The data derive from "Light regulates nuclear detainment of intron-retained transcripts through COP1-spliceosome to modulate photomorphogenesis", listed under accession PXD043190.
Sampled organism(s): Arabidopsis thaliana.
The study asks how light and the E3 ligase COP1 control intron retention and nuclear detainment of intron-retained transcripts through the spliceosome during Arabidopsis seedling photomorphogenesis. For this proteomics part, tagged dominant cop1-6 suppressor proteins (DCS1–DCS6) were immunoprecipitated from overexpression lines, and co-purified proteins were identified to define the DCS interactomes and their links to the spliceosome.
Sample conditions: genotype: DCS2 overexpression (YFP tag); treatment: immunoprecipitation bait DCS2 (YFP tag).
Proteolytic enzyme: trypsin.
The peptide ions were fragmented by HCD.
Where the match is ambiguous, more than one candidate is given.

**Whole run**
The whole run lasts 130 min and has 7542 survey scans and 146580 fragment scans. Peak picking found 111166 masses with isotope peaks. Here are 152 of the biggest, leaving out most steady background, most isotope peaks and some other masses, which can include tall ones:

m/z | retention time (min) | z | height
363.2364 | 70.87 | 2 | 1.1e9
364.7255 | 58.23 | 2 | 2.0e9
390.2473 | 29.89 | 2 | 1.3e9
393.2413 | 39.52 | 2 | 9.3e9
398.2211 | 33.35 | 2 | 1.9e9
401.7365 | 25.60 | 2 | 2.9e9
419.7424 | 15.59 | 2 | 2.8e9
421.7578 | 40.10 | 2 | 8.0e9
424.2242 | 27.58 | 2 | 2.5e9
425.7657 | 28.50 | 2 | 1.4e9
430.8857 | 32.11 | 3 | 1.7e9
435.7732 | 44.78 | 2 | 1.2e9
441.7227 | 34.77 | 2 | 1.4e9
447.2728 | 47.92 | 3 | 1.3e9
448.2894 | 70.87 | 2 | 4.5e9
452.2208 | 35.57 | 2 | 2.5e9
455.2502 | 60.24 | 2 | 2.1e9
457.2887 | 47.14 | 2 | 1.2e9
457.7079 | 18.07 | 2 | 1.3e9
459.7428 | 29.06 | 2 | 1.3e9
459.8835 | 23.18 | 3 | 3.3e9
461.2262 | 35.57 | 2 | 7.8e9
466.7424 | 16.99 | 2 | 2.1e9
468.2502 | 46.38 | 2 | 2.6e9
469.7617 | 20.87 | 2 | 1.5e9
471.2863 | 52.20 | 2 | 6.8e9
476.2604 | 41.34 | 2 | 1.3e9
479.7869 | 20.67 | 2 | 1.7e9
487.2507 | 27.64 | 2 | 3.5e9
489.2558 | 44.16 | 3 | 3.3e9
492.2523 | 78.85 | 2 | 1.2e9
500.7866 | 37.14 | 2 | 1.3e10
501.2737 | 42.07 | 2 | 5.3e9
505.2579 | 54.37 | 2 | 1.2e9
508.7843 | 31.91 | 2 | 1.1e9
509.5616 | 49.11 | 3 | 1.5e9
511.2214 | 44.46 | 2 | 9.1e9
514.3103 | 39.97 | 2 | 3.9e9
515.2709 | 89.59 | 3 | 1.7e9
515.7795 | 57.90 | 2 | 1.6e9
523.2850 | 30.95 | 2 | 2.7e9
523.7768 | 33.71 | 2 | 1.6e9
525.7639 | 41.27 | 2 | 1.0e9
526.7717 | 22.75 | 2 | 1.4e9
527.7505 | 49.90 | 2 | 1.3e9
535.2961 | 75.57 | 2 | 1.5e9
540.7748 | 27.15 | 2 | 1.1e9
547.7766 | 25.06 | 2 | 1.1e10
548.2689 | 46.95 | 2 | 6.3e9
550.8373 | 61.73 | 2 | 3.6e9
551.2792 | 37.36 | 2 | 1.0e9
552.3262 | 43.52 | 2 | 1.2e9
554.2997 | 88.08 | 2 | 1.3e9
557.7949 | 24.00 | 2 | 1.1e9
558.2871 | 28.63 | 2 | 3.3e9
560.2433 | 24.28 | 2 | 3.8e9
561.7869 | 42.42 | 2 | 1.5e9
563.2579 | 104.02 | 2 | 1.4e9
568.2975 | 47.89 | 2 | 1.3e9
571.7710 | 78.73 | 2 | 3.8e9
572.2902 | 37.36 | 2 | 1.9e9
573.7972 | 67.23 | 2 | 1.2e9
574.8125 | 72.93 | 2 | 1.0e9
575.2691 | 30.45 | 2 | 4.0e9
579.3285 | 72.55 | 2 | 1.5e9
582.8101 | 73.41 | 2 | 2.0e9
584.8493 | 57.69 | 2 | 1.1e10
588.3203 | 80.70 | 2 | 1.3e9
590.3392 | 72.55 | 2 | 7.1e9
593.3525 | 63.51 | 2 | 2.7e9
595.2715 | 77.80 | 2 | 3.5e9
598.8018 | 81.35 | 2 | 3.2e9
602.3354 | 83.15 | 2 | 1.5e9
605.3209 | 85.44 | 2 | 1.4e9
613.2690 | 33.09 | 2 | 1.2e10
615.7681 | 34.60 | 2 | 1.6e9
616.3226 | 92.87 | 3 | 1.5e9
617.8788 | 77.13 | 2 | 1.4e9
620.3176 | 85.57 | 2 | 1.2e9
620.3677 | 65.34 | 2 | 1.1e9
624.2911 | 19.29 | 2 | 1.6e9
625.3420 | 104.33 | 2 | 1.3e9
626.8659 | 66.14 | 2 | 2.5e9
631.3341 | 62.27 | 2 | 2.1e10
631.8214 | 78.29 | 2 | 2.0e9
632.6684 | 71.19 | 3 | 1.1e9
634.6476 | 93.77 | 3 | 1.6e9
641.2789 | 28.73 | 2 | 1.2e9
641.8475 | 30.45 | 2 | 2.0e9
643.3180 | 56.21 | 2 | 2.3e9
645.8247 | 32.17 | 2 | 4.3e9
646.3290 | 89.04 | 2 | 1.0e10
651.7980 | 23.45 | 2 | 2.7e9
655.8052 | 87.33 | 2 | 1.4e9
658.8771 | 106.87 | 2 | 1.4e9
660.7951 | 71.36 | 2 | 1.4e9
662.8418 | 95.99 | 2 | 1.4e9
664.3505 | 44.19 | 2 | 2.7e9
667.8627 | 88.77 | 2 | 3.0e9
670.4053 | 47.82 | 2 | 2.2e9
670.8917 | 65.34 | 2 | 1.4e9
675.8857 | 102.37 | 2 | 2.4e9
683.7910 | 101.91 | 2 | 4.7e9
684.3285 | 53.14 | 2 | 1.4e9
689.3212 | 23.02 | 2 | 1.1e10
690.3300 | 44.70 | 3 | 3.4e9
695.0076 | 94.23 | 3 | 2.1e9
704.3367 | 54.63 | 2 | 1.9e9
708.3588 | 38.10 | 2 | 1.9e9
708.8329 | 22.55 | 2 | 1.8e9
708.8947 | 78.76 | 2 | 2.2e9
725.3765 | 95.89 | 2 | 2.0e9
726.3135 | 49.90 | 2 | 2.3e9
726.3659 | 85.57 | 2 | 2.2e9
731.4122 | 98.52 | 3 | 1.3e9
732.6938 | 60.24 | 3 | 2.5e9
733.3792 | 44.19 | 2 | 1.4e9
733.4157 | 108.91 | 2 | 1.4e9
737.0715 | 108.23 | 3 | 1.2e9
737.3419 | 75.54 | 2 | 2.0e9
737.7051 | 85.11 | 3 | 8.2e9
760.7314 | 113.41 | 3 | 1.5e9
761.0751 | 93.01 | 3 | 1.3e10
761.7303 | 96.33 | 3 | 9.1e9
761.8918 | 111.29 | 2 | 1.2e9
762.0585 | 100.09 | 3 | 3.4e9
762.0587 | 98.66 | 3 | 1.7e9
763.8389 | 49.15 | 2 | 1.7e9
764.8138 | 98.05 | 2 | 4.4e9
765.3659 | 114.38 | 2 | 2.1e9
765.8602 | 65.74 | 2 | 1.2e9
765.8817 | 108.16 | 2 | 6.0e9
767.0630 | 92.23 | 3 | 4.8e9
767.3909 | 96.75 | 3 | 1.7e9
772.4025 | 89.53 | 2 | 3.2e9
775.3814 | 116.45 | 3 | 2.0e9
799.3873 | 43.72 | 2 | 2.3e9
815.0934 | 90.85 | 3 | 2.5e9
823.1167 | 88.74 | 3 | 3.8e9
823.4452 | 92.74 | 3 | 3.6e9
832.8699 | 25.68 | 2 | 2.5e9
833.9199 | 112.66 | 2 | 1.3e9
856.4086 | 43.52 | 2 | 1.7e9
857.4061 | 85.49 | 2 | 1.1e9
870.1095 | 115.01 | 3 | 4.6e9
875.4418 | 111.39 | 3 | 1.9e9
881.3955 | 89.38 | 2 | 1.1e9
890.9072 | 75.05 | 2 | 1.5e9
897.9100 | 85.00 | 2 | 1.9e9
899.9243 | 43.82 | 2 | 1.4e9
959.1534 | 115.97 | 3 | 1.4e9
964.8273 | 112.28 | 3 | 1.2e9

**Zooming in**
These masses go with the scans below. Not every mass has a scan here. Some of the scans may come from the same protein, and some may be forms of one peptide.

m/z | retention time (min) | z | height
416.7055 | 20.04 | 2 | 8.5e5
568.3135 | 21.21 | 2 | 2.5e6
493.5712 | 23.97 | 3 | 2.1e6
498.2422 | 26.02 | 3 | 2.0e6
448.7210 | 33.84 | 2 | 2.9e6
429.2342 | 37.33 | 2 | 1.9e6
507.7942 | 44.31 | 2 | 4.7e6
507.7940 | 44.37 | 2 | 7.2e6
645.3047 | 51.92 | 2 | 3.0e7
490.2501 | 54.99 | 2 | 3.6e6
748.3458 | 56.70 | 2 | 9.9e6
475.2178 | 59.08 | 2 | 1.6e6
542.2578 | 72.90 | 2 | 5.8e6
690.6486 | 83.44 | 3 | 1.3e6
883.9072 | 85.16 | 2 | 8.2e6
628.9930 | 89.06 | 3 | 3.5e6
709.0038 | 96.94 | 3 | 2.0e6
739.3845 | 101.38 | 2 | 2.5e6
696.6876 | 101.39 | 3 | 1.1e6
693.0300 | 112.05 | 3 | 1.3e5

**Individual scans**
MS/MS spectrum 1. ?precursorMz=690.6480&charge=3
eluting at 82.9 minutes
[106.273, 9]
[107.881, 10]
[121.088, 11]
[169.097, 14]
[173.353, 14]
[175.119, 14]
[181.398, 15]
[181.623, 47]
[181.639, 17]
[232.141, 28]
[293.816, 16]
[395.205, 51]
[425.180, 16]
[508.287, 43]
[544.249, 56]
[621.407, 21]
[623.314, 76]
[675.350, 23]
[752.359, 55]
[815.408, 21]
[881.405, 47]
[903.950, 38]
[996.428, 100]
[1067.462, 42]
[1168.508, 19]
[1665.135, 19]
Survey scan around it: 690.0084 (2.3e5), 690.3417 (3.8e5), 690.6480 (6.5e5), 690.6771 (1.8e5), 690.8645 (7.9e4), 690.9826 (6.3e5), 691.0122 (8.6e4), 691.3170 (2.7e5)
Ranking: {"ASPALM[Oxidation]DLSTADEEDLYGR": 0.99}
Fragment assignments: 175.12 [y1], 232.14 [y2], 395.21 [y3], 508.29 [y4], 623.31 [y5], 752.36 [y6], 881.41 [y7], 996.43 [y8], 1067.46 [y9], 1168.51 [y10], 815.41 [b8], 169.10 [int(PA)]

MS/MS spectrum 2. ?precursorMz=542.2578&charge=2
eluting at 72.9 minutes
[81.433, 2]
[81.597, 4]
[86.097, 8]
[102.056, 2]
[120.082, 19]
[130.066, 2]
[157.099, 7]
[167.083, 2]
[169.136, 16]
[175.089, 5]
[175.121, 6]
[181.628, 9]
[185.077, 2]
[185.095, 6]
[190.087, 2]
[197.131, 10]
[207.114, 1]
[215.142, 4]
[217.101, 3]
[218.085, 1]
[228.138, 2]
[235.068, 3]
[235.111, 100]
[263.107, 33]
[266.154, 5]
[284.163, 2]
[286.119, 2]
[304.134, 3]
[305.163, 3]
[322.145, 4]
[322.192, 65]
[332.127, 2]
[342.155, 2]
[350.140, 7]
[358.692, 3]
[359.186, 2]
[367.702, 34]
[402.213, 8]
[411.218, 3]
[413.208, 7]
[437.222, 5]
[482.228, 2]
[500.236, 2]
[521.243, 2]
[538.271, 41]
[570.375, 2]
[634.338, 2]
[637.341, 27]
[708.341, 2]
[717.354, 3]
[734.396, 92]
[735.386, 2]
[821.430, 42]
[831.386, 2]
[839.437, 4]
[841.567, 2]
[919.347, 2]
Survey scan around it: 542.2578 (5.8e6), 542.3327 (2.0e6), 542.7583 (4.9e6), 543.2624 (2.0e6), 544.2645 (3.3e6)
Ranking: {"DFSPVTDFR": 0.99}
Fragment assignments: 175.12 [y1], 322.19 [y2], 437.22 [y3], 538.27 [y4], 637.34 [y5], 734.40 [y6], 367.70 [y6++], 821.43 [y7], 411.22 [y7++], 263.11 [b2], 350.14 [b3], 305.16 [y2-NH3], 521.24 [y4-NH3], 358.69 [y6-H2O++], 359.19 [y6-NH3++], 402.21 [y7-H2O++], 332.13 [b3-H2O], 235.11 [a2], 322.15 [a3], 157.10 [int(SP-CO)], 167.08 [int(SP-H2O)], 169.14 [int(PV-CO)], 185.10 [int(SP)], 197.13 [int(PV)], 266.15 [int(SPV-H2O)], 284.16 [int(SPV)], 413.21 [int(PVTD)], 120.08 [immonium F]

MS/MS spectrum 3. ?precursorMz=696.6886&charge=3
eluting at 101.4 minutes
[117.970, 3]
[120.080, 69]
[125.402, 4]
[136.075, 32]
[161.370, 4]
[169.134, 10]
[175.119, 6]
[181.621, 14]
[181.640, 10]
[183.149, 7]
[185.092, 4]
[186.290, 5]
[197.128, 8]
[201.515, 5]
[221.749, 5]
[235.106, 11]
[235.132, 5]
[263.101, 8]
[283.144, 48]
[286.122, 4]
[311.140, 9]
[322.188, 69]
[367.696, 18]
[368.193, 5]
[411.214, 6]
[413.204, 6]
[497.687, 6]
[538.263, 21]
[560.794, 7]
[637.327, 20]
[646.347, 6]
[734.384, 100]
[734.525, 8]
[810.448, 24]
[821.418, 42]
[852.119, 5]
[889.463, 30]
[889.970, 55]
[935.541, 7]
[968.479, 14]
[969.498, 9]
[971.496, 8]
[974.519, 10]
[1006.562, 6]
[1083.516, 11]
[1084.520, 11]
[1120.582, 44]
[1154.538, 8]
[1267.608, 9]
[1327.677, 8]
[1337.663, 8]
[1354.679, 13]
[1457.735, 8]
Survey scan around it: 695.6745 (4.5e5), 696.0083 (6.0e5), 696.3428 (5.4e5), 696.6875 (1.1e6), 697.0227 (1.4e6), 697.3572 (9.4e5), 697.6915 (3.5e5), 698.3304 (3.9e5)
Against scan 2, the neutral mass is about 1004.54 Da heavier. Shared peaks include that scan's y1, y2, y4, y5, y6 and y6++. Moved by the same mass: that scan's b3 to 1354.68 (b12 here).
Ranking: {"FYSGRPIIADFSPVTDFR": 0.99}
Fragment assignments: 175.12 [y1], 322.19 [y2], 538.26 [y4], 637.33 [y5], 734.38 [y6], 367.70 [y6++], 968.48 [y8], 1083.52 [y9], 1154.54 [y10], 889.46 [y16++], 311.14 [b2], 821.42 [b7], 411.21 [b7++], 1120.58 [b10], 560.79 [b10++], 1354.68 [b12], 1337.66 [b12-NH3], 283.14 [a2], 169.13 [int(PV-CO)], 185.09 [int(SP)], 197.13 [int(PV)], 235.11 [int(FS)], 263.10 [int(DF)], 413.20 [int(PVTD)], 120.08 [immonium F], 136.08 [immonium Y], 889.97 [y16++ 13C], 1084.52 [y9 13C]

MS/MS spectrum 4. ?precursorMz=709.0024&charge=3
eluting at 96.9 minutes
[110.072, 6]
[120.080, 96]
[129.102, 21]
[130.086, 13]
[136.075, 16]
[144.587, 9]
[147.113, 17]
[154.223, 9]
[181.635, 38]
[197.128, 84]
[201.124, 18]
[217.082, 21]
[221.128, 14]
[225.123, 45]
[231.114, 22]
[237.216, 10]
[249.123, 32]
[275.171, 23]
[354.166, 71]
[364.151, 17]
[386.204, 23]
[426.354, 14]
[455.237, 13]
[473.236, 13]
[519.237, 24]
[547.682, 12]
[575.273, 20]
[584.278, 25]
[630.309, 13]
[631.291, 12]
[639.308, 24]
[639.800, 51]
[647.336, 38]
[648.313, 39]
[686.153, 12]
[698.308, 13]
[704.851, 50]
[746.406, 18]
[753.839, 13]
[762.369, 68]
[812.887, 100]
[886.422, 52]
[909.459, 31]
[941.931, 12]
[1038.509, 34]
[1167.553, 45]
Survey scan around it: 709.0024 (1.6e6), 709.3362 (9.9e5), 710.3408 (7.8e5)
Ranking: {"[Gln->pyro-Glu]-QLEFTDIQEEYVKDEQK": 0.99}
Fragment assignments: 147.11 [y1], 275.17 [y2], 519.24 [y4], 647.34 [y5], 746.41 [y6], 909.46 [y7], 455.24 [y7++], 1038.51 [y8], 1167.55 [y9], 584.28 [y9++], 648.31 [y10++], 704.85 [y11++], 762.37 [y12++], 812.89 [y13++], 886.42 [y14++], 225.12 [b2], 354.17 [b3], 129.10 [y1-H2O], 130.09 [y1-NH3], 386.20 [y3-H2O], 630.31 [y5-NH3], 575.27 [y9-H2O++], 639.31 [y10-H2O++], 639.80 [y10-NH3++], 941.93 [y15-H2O++], 197.13 [a2], 217.08 [int(TD)], 221.13 [int(FT-CO)], 231.11 [int(FT-H2O)], 249.12 [int(FT)], 364.15 [int(FTD)], 120.08 [immonium F], 136.08 [immonium Y]

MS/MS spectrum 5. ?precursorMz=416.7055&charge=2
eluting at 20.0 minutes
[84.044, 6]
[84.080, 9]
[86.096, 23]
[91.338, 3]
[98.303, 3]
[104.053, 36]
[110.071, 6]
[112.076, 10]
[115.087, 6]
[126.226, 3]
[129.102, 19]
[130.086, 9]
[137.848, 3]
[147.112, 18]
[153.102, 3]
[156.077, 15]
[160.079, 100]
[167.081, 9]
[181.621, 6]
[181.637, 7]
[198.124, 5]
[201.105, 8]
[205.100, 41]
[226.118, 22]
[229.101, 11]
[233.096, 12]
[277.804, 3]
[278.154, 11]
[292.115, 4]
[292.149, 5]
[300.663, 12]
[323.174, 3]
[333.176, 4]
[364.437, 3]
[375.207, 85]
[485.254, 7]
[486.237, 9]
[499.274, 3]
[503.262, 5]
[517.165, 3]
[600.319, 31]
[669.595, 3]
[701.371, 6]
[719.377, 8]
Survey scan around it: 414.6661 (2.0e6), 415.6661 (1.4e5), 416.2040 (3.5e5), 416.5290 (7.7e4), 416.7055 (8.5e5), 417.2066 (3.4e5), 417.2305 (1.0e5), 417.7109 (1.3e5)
Ranking: {"MTPQPMK": 0.99}
Fragment assignments: 147.11 [y1], 278.15 [y2], 375.21 [y3], 503.26 [y4], 600.32 [y5], 300.66 [y5++], 701.37 [y6], 233.10 [b2], 129.10 [y1-H2O], 130.09 [y1-NH3], 485.25 [y4-H2O], 486.24 [y4-NH3], 292.15 [y5-NH3++], 205.10 [a2], 198.12 [int(PQ-CO)], 201.11 [int(PM-CO)], 226.12 [int(PQ)], 229.10 [int(PM)], 323.17 [int(PQP)], 84.04 [immonium Q-NH3], 84.08 [immonium K-NH3], 104.05 [immonium M]

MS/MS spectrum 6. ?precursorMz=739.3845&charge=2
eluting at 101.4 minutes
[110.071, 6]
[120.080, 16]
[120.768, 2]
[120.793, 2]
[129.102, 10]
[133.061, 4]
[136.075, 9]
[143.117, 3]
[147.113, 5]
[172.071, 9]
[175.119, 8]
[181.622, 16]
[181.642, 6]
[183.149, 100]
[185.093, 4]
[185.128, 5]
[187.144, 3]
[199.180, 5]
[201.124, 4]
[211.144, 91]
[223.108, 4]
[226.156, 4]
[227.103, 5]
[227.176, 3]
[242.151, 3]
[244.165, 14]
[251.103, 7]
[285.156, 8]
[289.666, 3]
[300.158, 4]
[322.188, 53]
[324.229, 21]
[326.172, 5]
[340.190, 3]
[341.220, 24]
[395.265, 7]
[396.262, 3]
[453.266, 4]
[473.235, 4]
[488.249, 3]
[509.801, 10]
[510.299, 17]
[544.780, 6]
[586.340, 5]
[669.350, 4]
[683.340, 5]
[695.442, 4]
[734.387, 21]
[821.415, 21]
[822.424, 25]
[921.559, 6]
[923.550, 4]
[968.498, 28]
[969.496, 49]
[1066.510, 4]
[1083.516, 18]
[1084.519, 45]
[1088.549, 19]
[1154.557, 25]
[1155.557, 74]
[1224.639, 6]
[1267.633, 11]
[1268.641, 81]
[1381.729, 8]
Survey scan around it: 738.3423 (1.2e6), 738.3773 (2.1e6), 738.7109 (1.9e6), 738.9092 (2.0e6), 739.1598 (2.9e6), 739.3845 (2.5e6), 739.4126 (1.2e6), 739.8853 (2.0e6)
Compared with scan 2, the neutral mass is about 394.25 Da heavier. The peaks in common include that scan's y1, y2, y6 and y7.
Ranking: {"PIIADFSPVTDFR": 0.99}
Fragment assignments: 175.12 [y1], 322.19 [y2], 734.39 [y6], 821.42 [y7], 968.50 [y8], 1083.52 [y9], 1154.56 [y10], 1267.63 [y11], 211.14 [b2], 324.23 [b3], 395.27 [b4], 510.30 [b5], 183.15 [a2], 185.09 [int(SP)], 185.13 [int(IA)], 199.18 [int(II-CO)], 201.12 [int(VT)], 227.18 [int(II)], 300.16 [int(IAD)], 120.08 [immonium F]

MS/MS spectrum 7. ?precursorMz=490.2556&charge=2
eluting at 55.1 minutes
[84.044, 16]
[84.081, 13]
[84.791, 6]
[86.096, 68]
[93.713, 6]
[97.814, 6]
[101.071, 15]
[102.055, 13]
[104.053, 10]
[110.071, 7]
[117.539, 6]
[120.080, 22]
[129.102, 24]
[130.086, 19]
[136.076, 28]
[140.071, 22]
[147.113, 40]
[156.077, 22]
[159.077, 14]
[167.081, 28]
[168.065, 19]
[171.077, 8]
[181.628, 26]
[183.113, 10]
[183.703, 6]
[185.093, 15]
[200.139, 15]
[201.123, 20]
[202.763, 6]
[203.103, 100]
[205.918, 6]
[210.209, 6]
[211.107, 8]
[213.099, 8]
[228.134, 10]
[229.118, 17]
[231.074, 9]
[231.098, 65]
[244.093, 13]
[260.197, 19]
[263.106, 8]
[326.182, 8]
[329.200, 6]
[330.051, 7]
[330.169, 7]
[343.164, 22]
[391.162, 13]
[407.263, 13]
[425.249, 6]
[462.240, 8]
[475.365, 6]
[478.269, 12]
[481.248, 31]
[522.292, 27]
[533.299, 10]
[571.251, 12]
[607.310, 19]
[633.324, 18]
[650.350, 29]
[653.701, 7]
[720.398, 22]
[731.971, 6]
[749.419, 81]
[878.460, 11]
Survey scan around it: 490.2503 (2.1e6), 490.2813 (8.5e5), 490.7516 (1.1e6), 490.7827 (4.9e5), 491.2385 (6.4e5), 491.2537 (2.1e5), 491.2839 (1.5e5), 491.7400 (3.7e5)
Ranking: {"TEVQDFIK": 0.99}
Fragment assignments: 147.11 [y1], 260.20 [y2], 407.26 [y3], 522.29 [y4], 650.35 [y5], 749.42 [y6], 878.46 [y7], 231.10 [b2], 330.17 [b3], 129.10 [y1-H2O], 130.09 [y1-NH3], 633.32 [y5-NH3], 203.10 [a2], 481.25 [precursor-H2O++], 200.14 [int(VQ-CO)], 201.12 [int(EV-CO)], 211.11 [int(EV-H2O)], 228.13 [int(VQ)], 229.12 [int(EV)], 244.09 [int(QD)], 343.16 [int(VQD)], 391.16 [int(QDF)], 84.04 [immonium E-H2O], 84.08 [immonium K-NH3], 86.10 [immonium L/I], 101.07 [immonium Q], 102.06 [immonium E], 120.08 [immonium F]

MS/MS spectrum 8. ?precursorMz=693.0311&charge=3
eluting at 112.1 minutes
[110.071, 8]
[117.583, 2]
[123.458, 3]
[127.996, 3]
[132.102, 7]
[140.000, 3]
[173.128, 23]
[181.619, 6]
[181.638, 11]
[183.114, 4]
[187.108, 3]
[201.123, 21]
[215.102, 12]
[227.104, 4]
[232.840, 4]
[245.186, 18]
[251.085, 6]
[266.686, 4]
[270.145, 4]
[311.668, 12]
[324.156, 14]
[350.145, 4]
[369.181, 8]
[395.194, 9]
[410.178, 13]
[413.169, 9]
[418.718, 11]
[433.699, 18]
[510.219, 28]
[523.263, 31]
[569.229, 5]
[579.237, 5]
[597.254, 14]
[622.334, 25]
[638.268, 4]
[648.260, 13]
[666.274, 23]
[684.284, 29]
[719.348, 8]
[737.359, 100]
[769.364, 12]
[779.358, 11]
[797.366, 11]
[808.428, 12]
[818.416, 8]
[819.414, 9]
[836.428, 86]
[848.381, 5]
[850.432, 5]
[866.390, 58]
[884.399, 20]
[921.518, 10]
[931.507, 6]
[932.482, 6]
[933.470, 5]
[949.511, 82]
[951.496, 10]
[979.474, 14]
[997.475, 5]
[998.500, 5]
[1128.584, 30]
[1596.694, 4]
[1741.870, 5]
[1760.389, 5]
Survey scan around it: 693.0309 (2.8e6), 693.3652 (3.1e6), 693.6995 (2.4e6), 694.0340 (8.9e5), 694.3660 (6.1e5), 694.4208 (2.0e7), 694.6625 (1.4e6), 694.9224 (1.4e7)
Ranking: {"HSNALVDVLPPEADSSISLL": 0.90}
Fragment assignments: 132.10 [y1], 245.19 [y2], 1128.58 [y11], 410.18 [b4], 523.26 [b5], 622.33 [b6], 311.67 [b6++], 737.36 [b7], 369.18 [b7++], 836.43 [b8], 418.72 [b8++], 949.51 [b9], 719.35 [b7-H2O], 818.42 [b8-H2O], 931.51 [b9-H2O], 932.48 [b9-NH3], 808.43 [a8], 921.52 [a9], 173.13 [int(SI-CO)], 183.11 [int(SI-H2O)], 187.11 [int(VD-CO)], 201.12 [int(SI)], 215.10 [int(VD)], 227.10 [int(PE)], 324.16 [int(PPE)], 395.19 [int(PPEA)], 413.17 [int(PEAD)], 510.22 [int(PPEAD)], 597.25 [int(PPEADS)], 110.07 [immonium H]

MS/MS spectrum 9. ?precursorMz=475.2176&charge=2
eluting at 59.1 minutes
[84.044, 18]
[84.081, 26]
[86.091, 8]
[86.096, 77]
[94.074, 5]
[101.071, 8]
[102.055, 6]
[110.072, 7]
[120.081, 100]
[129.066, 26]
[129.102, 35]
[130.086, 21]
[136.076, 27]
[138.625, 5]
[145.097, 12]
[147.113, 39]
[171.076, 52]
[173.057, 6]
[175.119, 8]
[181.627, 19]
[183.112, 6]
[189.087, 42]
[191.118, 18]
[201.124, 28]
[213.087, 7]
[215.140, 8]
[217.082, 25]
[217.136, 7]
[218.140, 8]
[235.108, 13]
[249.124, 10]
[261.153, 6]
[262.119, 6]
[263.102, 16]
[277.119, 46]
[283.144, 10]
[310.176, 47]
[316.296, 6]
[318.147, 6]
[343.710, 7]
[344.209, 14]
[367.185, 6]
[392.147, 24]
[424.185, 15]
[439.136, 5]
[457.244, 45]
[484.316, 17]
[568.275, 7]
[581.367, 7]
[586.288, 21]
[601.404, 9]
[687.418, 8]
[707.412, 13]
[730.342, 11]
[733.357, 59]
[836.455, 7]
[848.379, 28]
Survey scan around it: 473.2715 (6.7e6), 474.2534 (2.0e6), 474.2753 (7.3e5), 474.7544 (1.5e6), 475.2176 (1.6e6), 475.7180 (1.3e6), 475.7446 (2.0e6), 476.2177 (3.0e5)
Ranking: {"TDFEFYK": 0.99}
Fragment assignments: 147.11 [y1], 310.18 [y2], 457.24 [y3], 586.29 [y4], 733.36 [y5], 367.19 [y5++], 848.38 [y6], 217.08 [b2], 129.10 [y1-H2O], 130.09 [y1-NH3], 568.28 [y4-H2O], 189.09 [a2], 235.11 [int(DF-CO)], 249.12 [int(FE-CO)], 263.10 [int(DF)], 277.12 [int(FE)], 392.15 [int(DFE)], 424.19 [int(FEF)], 84.04 [immonium E-H2O], 84.08 [immonium K-NH3], 102.06 [immonium E], 120.08 [immonium F], 136.08 [immonium Y]

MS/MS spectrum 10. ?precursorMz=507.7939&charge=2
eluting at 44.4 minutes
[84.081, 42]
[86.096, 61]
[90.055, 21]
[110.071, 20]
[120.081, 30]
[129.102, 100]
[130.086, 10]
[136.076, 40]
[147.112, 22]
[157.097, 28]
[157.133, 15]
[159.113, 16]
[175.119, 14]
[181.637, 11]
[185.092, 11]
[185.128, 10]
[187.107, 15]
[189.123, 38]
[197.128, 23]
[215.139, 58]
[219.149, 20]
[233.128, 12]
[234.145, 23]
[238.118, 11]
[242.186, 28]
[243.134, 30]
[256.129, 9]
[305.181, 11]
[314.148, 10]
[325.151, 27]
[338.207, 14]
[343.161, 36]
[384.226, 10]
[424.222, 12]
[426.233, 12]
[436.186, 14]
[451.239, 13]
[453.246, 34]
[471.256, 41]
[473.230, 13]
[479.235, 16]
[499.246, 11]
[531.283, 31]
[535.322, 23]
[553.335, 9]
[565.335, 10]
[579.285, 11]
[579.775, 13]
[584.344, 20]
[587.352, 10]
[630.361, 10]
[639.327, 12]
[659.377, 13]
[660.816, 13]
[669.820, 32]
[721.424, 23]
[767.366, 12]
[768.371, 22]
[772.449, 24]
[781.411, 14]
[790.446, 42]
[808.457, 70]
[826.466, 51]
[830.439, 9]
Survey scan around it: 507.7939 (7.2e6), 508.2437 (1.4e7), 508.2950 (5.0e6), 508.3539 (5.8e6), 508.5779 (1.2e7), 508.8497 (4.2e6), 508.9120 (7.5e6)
Ranking: {"ELLKPSASVA": 0.99}
Fragment assignments: 90.06 [y1], 189.12 [y2], 531.28 [y6], 659.38 [y7], 772.45 [y8], 243.13 [b2], 826.47 [b8], 338.21 [b3-H2O], 721.42 [b7-H2O], 808.46 [b8-H2O], 215.14 [a2], 238.12 [int(PSA-H2O)], 256.13 [int(PSA)], 343.16 [int(PSAS)], 384.23 [int(KPSA)], 84.08 [immonium K-NH3], 86.10 [immonium L/I]

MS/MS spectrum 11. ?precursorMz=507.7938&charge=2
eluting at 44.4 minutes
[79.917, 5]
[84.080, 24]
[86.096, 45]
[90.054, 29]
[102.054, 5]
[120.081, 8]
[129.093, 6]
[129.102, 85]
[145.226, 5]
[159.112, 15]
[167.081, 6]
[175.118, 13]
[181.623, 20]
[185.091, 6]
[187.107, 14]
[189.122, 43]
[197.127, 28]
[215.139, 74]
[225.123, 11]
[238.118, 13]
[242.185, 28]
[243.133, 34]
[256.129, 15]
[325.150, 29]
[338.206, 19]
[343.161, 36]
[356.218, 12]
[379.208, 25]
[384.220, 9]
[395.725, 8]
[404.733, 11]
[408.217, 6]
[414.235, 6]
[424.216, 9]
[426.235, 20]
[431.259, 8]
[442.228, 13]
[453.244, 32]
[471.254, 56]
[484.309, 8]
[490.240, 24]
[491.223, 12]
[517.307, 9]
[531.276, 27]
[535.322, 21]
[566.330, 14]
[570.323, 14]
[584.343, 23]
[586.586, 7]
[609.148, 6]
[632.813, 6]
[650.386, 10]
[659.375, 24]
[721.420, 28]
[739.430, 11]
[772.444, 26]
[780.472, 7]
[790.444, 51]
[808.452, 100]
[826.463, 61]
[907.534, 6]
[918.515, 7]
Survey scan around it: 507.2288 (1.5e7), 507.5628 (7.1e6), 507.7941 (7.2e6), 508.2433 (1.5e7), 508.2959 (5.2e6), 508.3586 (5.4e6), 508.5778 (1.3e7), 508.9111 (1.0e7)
Same precursor as scan 10 and at about the same time. Shared peaks include that scan's b2, b8, y1, y2, y6, y7 and y8.
Ranking: {"ELLKPSASVA": 0.99}
Fragment assignments: 90.05 [y1], 189.12 [y2], 531.28 [y6], 659.38 [y7], 772.44 [y8], 243.13 [b2], 356.22 [b3], 484.31 [b4], 739.43 [b7], 826.46 [b8], 225.12 [b2-H2O], 338.21 [b3-H2O], 650.39 [b6-H2O], 721.42 [b7-H2O], 808.45 [b8-H2O], 404.73 [b8-H2O++], 907.53 [b9-H2O], 102.05 [a1], 215.14 [a2], 159.11 [int(SV-CO)], 167.08 [int(PS-H2O)], 185.09 [int(PS)], 187.11 [int(SV)], 238.12 [int(PSA-H2O)], 242.19 [int(LK)], 256.13 [int(PSA)], 343.16 [int(PSAS)], 384.22 [int(KPSA)], 442.23 [int(PSASV)], 84.08 [immonium K-NH3], 86.10 [immonium L/I]

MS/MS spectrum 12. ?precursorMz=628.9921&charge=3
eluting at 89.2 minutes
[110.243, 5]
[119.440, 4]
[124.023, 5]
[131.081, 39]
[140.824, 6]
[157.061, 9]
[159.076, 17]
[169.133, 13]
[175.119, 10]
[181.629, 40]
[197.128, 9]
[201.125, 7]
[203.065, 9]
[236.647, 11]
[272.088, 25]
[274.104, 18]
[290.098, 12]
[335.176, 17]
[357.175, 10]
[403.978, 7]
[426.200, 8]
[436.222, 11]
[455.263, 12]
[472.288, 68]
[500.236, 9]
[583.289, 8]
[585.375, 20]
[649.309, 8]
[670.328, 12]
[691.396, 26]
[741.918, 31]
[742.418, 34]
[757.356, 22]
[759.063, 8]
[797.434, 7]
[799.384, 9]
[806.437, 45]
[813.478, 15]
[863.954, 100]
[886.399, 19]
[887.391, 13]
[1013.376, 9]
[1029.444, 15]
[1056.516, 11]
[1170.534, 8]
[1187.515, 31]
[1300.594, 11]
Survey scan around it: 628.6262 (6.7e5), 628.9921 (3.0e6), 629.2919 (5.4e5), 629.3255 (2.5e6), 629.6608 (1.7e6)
Ranking: {"SADETSRPLDDIIPSLR": 0.99}
Fragment assignments: 175.12 [y1], 472.29 [y4], 236.65 [y4++], 585.38 [y5], 813.48 [y7], 691.40 [y12++], 741.92 [y13++], 806.44 [y14++], 863.95 [y15++], 159.08 [b2], 274.10 [b3], 1187.52 [b11], 1300.59 [b12], 799.38 [b15++], 455.26 [y4-NH3], 797.43 [y14-H2O++], 131.08 [a2], 201.13 [int(SL)], 742.42 [y13++ 13C]

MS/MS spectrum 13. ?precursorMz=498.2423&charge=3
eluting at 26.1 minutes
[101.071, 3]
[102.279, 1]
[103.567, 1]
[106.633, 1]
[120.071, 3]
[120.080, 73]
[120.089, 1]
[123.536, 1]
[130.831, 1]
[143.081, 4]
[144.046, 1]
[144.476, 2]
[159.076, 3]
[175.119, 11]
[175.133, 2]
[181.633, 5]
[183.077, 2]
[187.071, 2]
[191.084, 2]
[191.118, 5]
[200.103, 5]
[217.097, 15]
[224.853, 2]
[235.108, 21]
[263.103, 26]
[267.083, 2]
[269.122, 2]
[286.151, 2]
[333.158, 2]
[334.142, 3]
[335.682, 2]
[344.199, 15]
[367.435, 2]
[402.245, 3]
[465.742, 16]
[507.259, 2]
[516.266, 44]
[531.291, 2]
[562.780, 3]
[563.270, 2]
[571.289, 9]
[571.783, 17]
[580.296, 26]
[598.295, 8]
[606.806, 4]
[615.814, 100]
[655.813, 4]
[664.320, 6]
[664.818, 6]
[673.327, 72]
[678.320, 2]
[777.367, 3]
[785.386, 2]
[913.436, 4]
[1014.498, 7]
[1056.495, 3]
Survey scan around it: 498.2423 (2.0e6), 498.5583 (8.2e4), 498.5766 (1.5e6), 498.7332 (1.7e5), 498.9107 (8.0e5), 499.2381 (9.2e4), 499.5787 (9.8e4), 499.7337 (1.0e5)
Ranking: {"FDAQTGADREVQR": 0.99}
Fragment assignments: 175.12 [y1], 402.25 [y3], 531.29 [y4], 344.20 [y5++], 465.74 [y8++], 516.27 [y9++], 580.30 [y10++], 615.81 [y11++], 673.33 [y12++], 263.10 [b2], 334.14 [b3], 286.15 [y2-NH3], 335.68 [y5-NH3++], 785.39 [y6-NH3], 1014.50 [y9-NH3], 507.26 [y9-H2O++], 571.29 [y10-H2O++], 571.78 [y10-NH3++], 606.81 [y11-H2O++], 664.32 [y12-H2O++], 664.82 [y12-NH3++], 235.11 [a2], 159.08 [int(TG)], 187.07 [int(DA)], 200.10 [int(AQ)], 101.07 [immonium Q], 120.08 [immonium F]

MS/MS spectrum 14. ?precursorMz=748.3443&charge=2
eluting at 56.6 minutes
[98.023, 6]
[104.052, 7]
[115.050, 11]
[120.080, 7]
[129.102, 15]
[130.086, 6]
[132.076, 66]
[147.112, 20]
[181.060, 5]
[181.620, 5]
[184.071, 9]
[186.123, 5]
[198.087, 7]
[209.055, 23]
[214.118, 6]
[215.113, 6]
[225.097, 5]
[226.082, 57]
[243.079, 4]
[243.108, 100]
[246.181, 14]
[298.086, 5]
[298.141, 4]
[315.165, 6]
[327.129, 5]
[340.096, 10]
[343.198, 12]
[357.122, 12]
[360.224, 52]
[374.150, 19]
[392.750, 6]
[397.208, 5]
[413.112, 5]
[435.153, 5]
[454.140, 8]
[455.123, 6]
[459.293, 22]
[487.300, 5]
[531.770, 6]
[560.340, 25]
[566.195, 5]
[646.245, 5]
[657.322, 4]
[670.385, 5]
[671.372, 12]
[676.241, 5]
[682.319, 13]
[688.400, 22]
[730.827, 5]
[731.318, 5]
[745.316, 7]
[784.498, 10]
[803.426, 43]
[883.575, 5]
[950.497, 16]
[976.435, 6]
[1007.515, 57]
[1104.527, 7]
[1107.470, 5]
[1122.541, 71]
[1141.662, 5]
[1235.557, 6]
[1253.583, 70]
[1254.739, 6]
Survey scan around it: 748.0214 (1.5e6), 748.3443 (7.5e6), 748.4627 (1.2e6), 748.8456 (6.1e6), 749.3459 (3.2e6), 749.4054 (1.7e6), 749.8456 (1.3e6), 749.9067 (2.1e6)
Ranking: {"NQMDGFDQTVNVK": 0.99}
Fragment assignments: 147.11 [y1], 246.18 [y2], 360.22 [y3], 459.29 [y4], 560.34 [y5], 688.40 [y6], 803.43 [y7], 950.50 [y8], 1007.52 [y9], 1122.54 [y10], 1253.58 [y11], 243.11 [b2], 374.15 [b3], 129.10 [y1-H2O], 130.09 [y1-NH3], 343.20 [y3-NH3], 670.39 [y6-H2O], 671.37 [y6-NH3], 1104.53 [y10-H2O], 682.32 [y12-H2O++], 225.10 [b2-H2O], 226.08 [b2-NH3], 357.12 [b3-NH3], 676.24 [b6-NH3], 215.11 [a2], 186.12 [int(VN-CO)], 214.12 [int(VN)], 315.17 [int(TVN)], 435.15 [int(DGFD)], 104.05 [immonium M], 120.08 [immonium F]

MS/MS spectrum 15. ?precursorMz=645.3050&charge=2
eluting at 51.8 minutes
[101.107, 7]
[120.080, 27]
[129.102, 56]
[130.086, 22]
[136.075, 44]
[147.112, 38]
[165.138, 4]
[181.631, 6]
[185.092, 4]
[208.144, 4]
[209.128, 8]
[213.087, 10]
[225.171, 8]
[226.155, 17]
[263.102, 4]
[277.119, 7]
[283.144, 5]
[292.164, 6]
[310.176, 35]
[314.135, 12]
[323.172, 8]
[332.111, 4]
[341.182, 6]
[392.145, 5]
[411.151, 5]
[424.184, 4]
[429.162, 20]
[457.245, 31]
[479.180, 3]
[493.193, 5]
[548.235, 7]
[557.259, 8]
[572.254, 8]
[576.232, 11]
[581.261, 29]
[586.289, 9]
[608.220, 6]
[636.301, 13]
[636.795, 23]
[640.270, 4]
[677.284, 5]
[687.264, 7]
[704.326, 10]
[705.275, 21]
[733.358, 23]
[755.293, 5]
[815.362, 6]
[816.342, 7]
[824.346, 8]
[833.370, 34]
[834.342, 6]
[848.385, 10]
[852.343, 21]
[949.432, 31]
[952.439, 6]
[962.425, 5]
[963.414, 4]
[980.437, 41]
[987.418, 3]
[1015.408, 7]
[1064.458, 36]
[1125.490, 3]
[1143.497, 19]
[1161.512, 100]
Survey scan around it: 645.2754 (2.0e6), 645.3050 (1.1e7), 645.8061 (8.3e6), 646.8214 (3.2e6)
Relative to scan 9, this peptide measures about 340.17 Da heavier. The peaks in common include scan 9's y1, y2, y3, y4, y5 and y6. Moved by the same mass: that scan's b2 to 557.26 (b5 here).
Ranking: {"KPDTDFEFYK": 0.99}
Fragment assignments: 147.11 [y1], 310.18 [y2], 457.25 [y3], 586.29 [y4], 733.36 [y5], 848.39 [y6], 949.43 [y7], 1064.46 [y8], 1161.51 [y9], 581.26 [y9++], 226.16 [b2], 341.18 [b3], 557.26 [b5], 704.33 [b6], 833.37 [b7], 980.44 [b8], 1143.50 [b9], 572.25 [b9++], 129.10 [y1-H2O], 130.09 [y1-NH3], 292.16 [y2-H2O], 208.14 [b2-H2O], 209.13 [b2-NH3], 323.17 [b3-H2O], 815.36 [b7-H2O], 816.34 [b7-NH3], 962.43 [b8-H2O], 963.41 [b8-NH3], 1125.49 [b9-H2O], 101.11 [a1], 952.44 [a8], 636.30 [precursor-H2O++], 636.80 [precursor-NH3++], 185.09 [int(PD-CO)], 213.09 [int(PD)], 263.10 [int(DF)], 277.12 [int(FE)], 314.14 [int(PDT)], 332.11 [int(DTD)], 392.15 [int(DFE)], 424.18 [int(FEF)], 429.16 [int(PDTD)], 479.18 [int(DTDF)], 493.19 [int(TDFE)], 576.23 [int(PDTDF)], 705.28 [int(PDTDFE)], 120.08 [immonium F], 136.08 [immonium Y]

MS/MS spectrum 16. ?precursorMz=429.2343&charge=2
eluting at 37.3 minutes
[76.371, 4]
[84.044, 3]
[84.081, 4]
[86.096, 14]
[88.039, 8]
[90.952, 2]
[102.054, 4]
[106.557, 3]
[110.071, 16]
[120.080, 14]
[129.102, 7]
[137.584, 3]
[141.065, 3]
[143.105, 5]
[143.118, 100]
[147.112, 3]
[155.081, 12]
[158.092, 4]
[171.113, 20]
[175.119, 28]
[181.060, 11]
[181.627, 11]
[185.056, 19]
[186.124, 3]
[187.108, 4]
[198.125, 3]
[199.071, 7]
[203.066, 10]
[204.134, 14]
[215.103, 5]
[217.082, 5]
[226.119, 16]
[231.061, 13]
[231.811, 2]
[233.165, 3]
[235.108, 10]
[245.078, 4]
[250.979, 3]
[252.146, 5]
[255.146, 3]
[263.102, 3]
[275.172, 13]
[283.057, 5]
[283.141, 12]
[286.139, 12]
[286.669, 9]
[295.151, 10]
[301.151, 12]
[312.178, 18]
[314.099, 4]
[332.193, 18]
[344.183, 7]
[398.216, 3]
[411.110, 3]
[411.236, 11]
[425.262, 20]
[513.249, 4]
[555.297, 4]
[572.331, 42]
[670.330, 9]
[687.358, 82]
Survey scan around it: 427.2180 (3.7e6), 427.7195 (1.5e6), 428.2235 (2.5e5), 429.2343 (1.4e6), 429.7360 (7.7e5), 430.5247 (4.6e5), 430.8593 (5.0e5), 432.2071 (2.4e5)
Ranking: unassigned

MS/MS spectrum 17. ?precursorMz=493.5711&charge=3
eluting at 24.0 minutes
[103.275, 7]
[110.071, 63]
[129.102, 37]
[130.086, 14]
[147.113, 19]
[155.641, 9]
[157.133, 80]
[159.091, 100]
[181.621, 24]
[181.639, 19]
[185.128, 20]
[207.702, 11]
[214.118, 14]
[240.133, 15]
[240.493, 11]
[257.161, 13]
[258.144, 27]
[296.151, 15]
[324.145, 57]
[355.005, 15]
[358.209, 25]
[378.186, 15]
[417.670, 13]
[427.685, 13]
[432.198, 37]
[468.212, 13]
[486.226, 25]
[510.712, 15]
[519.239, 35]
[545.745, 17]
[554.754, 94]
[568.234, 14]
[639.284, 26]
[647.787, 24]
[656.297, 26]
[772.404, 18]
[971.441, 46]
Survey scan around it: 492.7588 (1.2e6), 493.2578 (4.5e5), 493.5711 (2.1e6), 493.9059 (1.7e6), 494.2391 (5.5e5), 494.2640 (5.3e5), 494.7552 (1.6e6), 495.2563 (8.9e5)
Ranking: {"ALWHSEVHDEQK": 0.99}
Fragment assignments: 147.11 [y1], 519.24 [y4], 656.30 [y5], 378.19 [y6++], 971.44 [y8], 486.23 [y8++], 554.75 [y9++], 647.79 [y10++], 432.20 [y10+++], 185.13 [b2], 129.10 [y1-H2O], 130.09 [y1-NH3], 257.16 [y2-H2O], 258.14 [y2-NH3], 545.75 [y9-H2O++], 157.13 [a2], 296.15 [int(WH-CO)], 324.15 [int(WH)], 110.07 [immonium H], 159.09 [immonium W]

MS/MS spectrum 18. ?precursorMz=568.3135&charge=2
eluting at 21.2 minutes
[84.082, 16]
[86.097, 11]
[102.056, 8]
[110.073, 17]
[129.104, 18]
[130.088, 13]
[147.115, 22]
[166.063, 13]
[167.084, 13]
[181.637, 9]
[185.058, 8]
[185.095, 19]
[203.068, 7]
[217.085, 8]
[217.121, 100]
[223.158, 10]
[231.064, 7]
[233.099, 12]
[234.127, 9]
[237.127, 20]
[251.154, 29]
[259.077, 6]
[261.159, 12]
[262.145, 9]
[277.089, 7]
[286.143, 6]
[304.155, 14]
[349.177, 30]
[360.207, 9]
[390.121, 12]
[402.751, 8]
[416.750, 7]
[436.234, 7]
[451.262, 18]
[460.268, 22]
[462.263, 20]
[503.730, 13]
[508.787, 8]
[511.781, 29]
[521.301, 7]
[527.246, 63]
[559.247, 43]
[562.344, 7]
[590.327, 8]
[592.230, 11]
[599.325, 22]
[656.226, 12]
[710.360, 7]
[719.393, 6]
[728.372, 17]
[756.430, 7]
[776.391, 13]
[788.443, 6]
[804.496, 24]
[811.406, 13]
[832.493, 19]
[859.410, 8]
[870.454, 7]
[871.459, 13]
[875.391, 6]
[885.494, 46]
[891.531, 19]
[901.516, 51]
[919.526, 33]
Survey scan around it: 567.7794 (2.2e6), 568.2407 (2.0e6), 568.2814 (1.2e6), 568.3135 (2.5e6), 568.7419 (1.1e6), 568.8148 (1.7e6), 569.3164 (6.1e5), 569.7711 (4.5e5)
Ranking: {"LHNRPTISPT": 0.99}
Fragment assignments: 217.12 [y2], 304.16 [y3], 885.49 [y8], 511.78 [y9++], 251.15 [b2], 521.30 [b4], 360.21 [b6++], 832.49 [b7], 416.75 [b7++], 919.53 [b8], 460.27 [b8++], 102.06 [y1-H2O], 286.14 [y3-H2O], 901.52 [b8-H2O], 451.26 [b8-H2O++], 223.16 [a2], 804.50 [a7], 891.53 [a8], 167.08 [int(SP-H2O)], 185.10 [int(SP)], 86.10 [immonium L/I], 110.07 [immonium H]

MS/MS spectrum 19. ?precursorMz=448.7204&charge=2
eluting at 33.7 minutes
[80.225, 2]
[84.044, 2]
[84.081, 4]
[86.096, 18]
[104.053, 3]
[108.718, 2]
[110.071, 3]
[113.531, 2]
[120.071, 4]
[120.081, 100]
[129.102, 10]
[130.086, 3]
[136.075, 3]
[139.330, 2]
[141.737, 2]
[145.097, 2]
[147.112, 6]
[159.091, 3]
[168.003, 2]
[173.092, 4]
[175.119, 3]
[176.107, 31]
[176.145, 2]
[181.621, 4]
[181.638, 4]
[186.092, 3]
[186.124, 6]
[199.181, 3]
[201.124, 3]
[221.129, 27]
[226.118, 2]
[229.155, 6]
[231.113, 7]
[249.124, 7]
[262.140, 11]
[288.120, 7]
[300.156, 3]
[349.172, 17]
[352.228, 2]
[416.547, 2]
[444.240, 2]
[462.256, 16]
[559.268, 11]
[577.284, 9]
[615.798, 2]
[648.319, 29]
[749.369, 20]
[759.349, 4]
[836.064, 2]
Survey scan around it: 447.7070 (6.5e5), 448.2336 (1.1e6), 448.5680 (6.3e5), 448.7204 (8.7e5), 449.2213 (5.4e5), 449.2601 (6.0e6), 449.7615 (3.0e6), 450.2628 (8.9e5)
Ranking: {"FTADLSDK": 0.99}
Fragment assignments: 147.11 [y1], 262.14 [y2], 349.17 [y3], 462.26 [y4], 577.28 [y5], 648.32 [y6], 749.37 [y7], 249.12 [b2], 129.10 [y1-H2O], 130.09 [y1-NH3], 559.27 [y5-H2O], 231.11 [b2-H2O], 221.13 [a2], 145.10 [int(TA-CO)], 173.09 [int(TA)], 201.12 [int(LS)], 288.12 [int(TAD)], 300.16 [int(ADL)], 84.08 [immonium K-NH3], 86.10 [immonium L/I], 120.08 [immonium F]

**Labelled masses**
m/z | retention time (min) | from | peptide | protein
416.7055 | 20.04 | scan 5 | MTPQPMK | At2g40290 (or a close relative)
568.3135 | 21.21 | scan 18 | LHNRPTISPT | U2AF35A (or a close relative)
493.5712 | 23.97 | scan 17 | ALWHSEVHDEQK | TOM5
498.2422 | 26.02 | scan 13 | FDAQTGADREVQR | RPT3
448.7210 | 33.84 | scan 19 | FTADLSDK | PGL3
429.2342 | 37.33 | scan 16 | not assigned | -
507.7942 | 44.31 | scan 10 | ELLKPSASVA | RPT3
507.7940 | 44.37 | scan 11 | ELLKPSASVA | RPT3
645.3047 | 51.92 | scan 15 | KPDTDFEFYK | RPT3
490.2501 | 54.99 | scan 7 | TEVQDFIK | ZW10
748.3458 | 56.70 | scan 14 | NQMDGFDQTVNVK | RPT3
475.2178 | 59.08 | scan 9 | TDFEFYK | RPT3
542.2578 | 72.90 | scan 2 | DFSPVTDFR | U2AF35A (or a close relative)
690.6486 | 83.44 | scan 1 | ASPALM[Oxidation]DLSTADEEDLYGR | RPT3
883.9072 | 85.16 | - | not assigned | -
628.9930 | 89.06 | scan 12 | SADETSRPLDDIIPSLR | ZW10
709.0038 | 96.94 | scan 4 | [Gln->pyro-Glu]-QLEFTDIQEEYVKDEQK | RPT3
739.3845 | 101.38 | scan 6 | PIIADFSPVTDFR | U2AF35A (or a close relative)
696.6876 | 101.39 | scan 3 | FYSGRPIIADFSPVTDFR | U2AF35A (or a close relative)
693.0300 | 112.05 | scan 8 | HSNALVDVLPPEADSSISLL | RPT3

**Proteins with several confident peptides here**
- Scans 1, 4, 8, 9, 10, 11, 13, 14 and 15: 8 peptides of 26S proteasome regulatory subunit 6B homolog (RPT3, Q9SEI4). These scans cover residues 15-33, 40-56, 112-121, 125-144, 265-277, 284-296 and 399-408 of its 408 residues.
- Scans 2, 3, 6 and 18: 4 peptides of Splicing factor U2af small subunit A (U2AF35A, Q9S709). These scans cover residues 36-45 and 133-150 of its 296 residues. Each could also come from a close relative.
- Scans 7 and 12: 2 peptides of Centromere/kinetochore protein zw10 homolog (ZW10, O48626). These scans cover residues 665-681 and 714-721 of its 742 residues.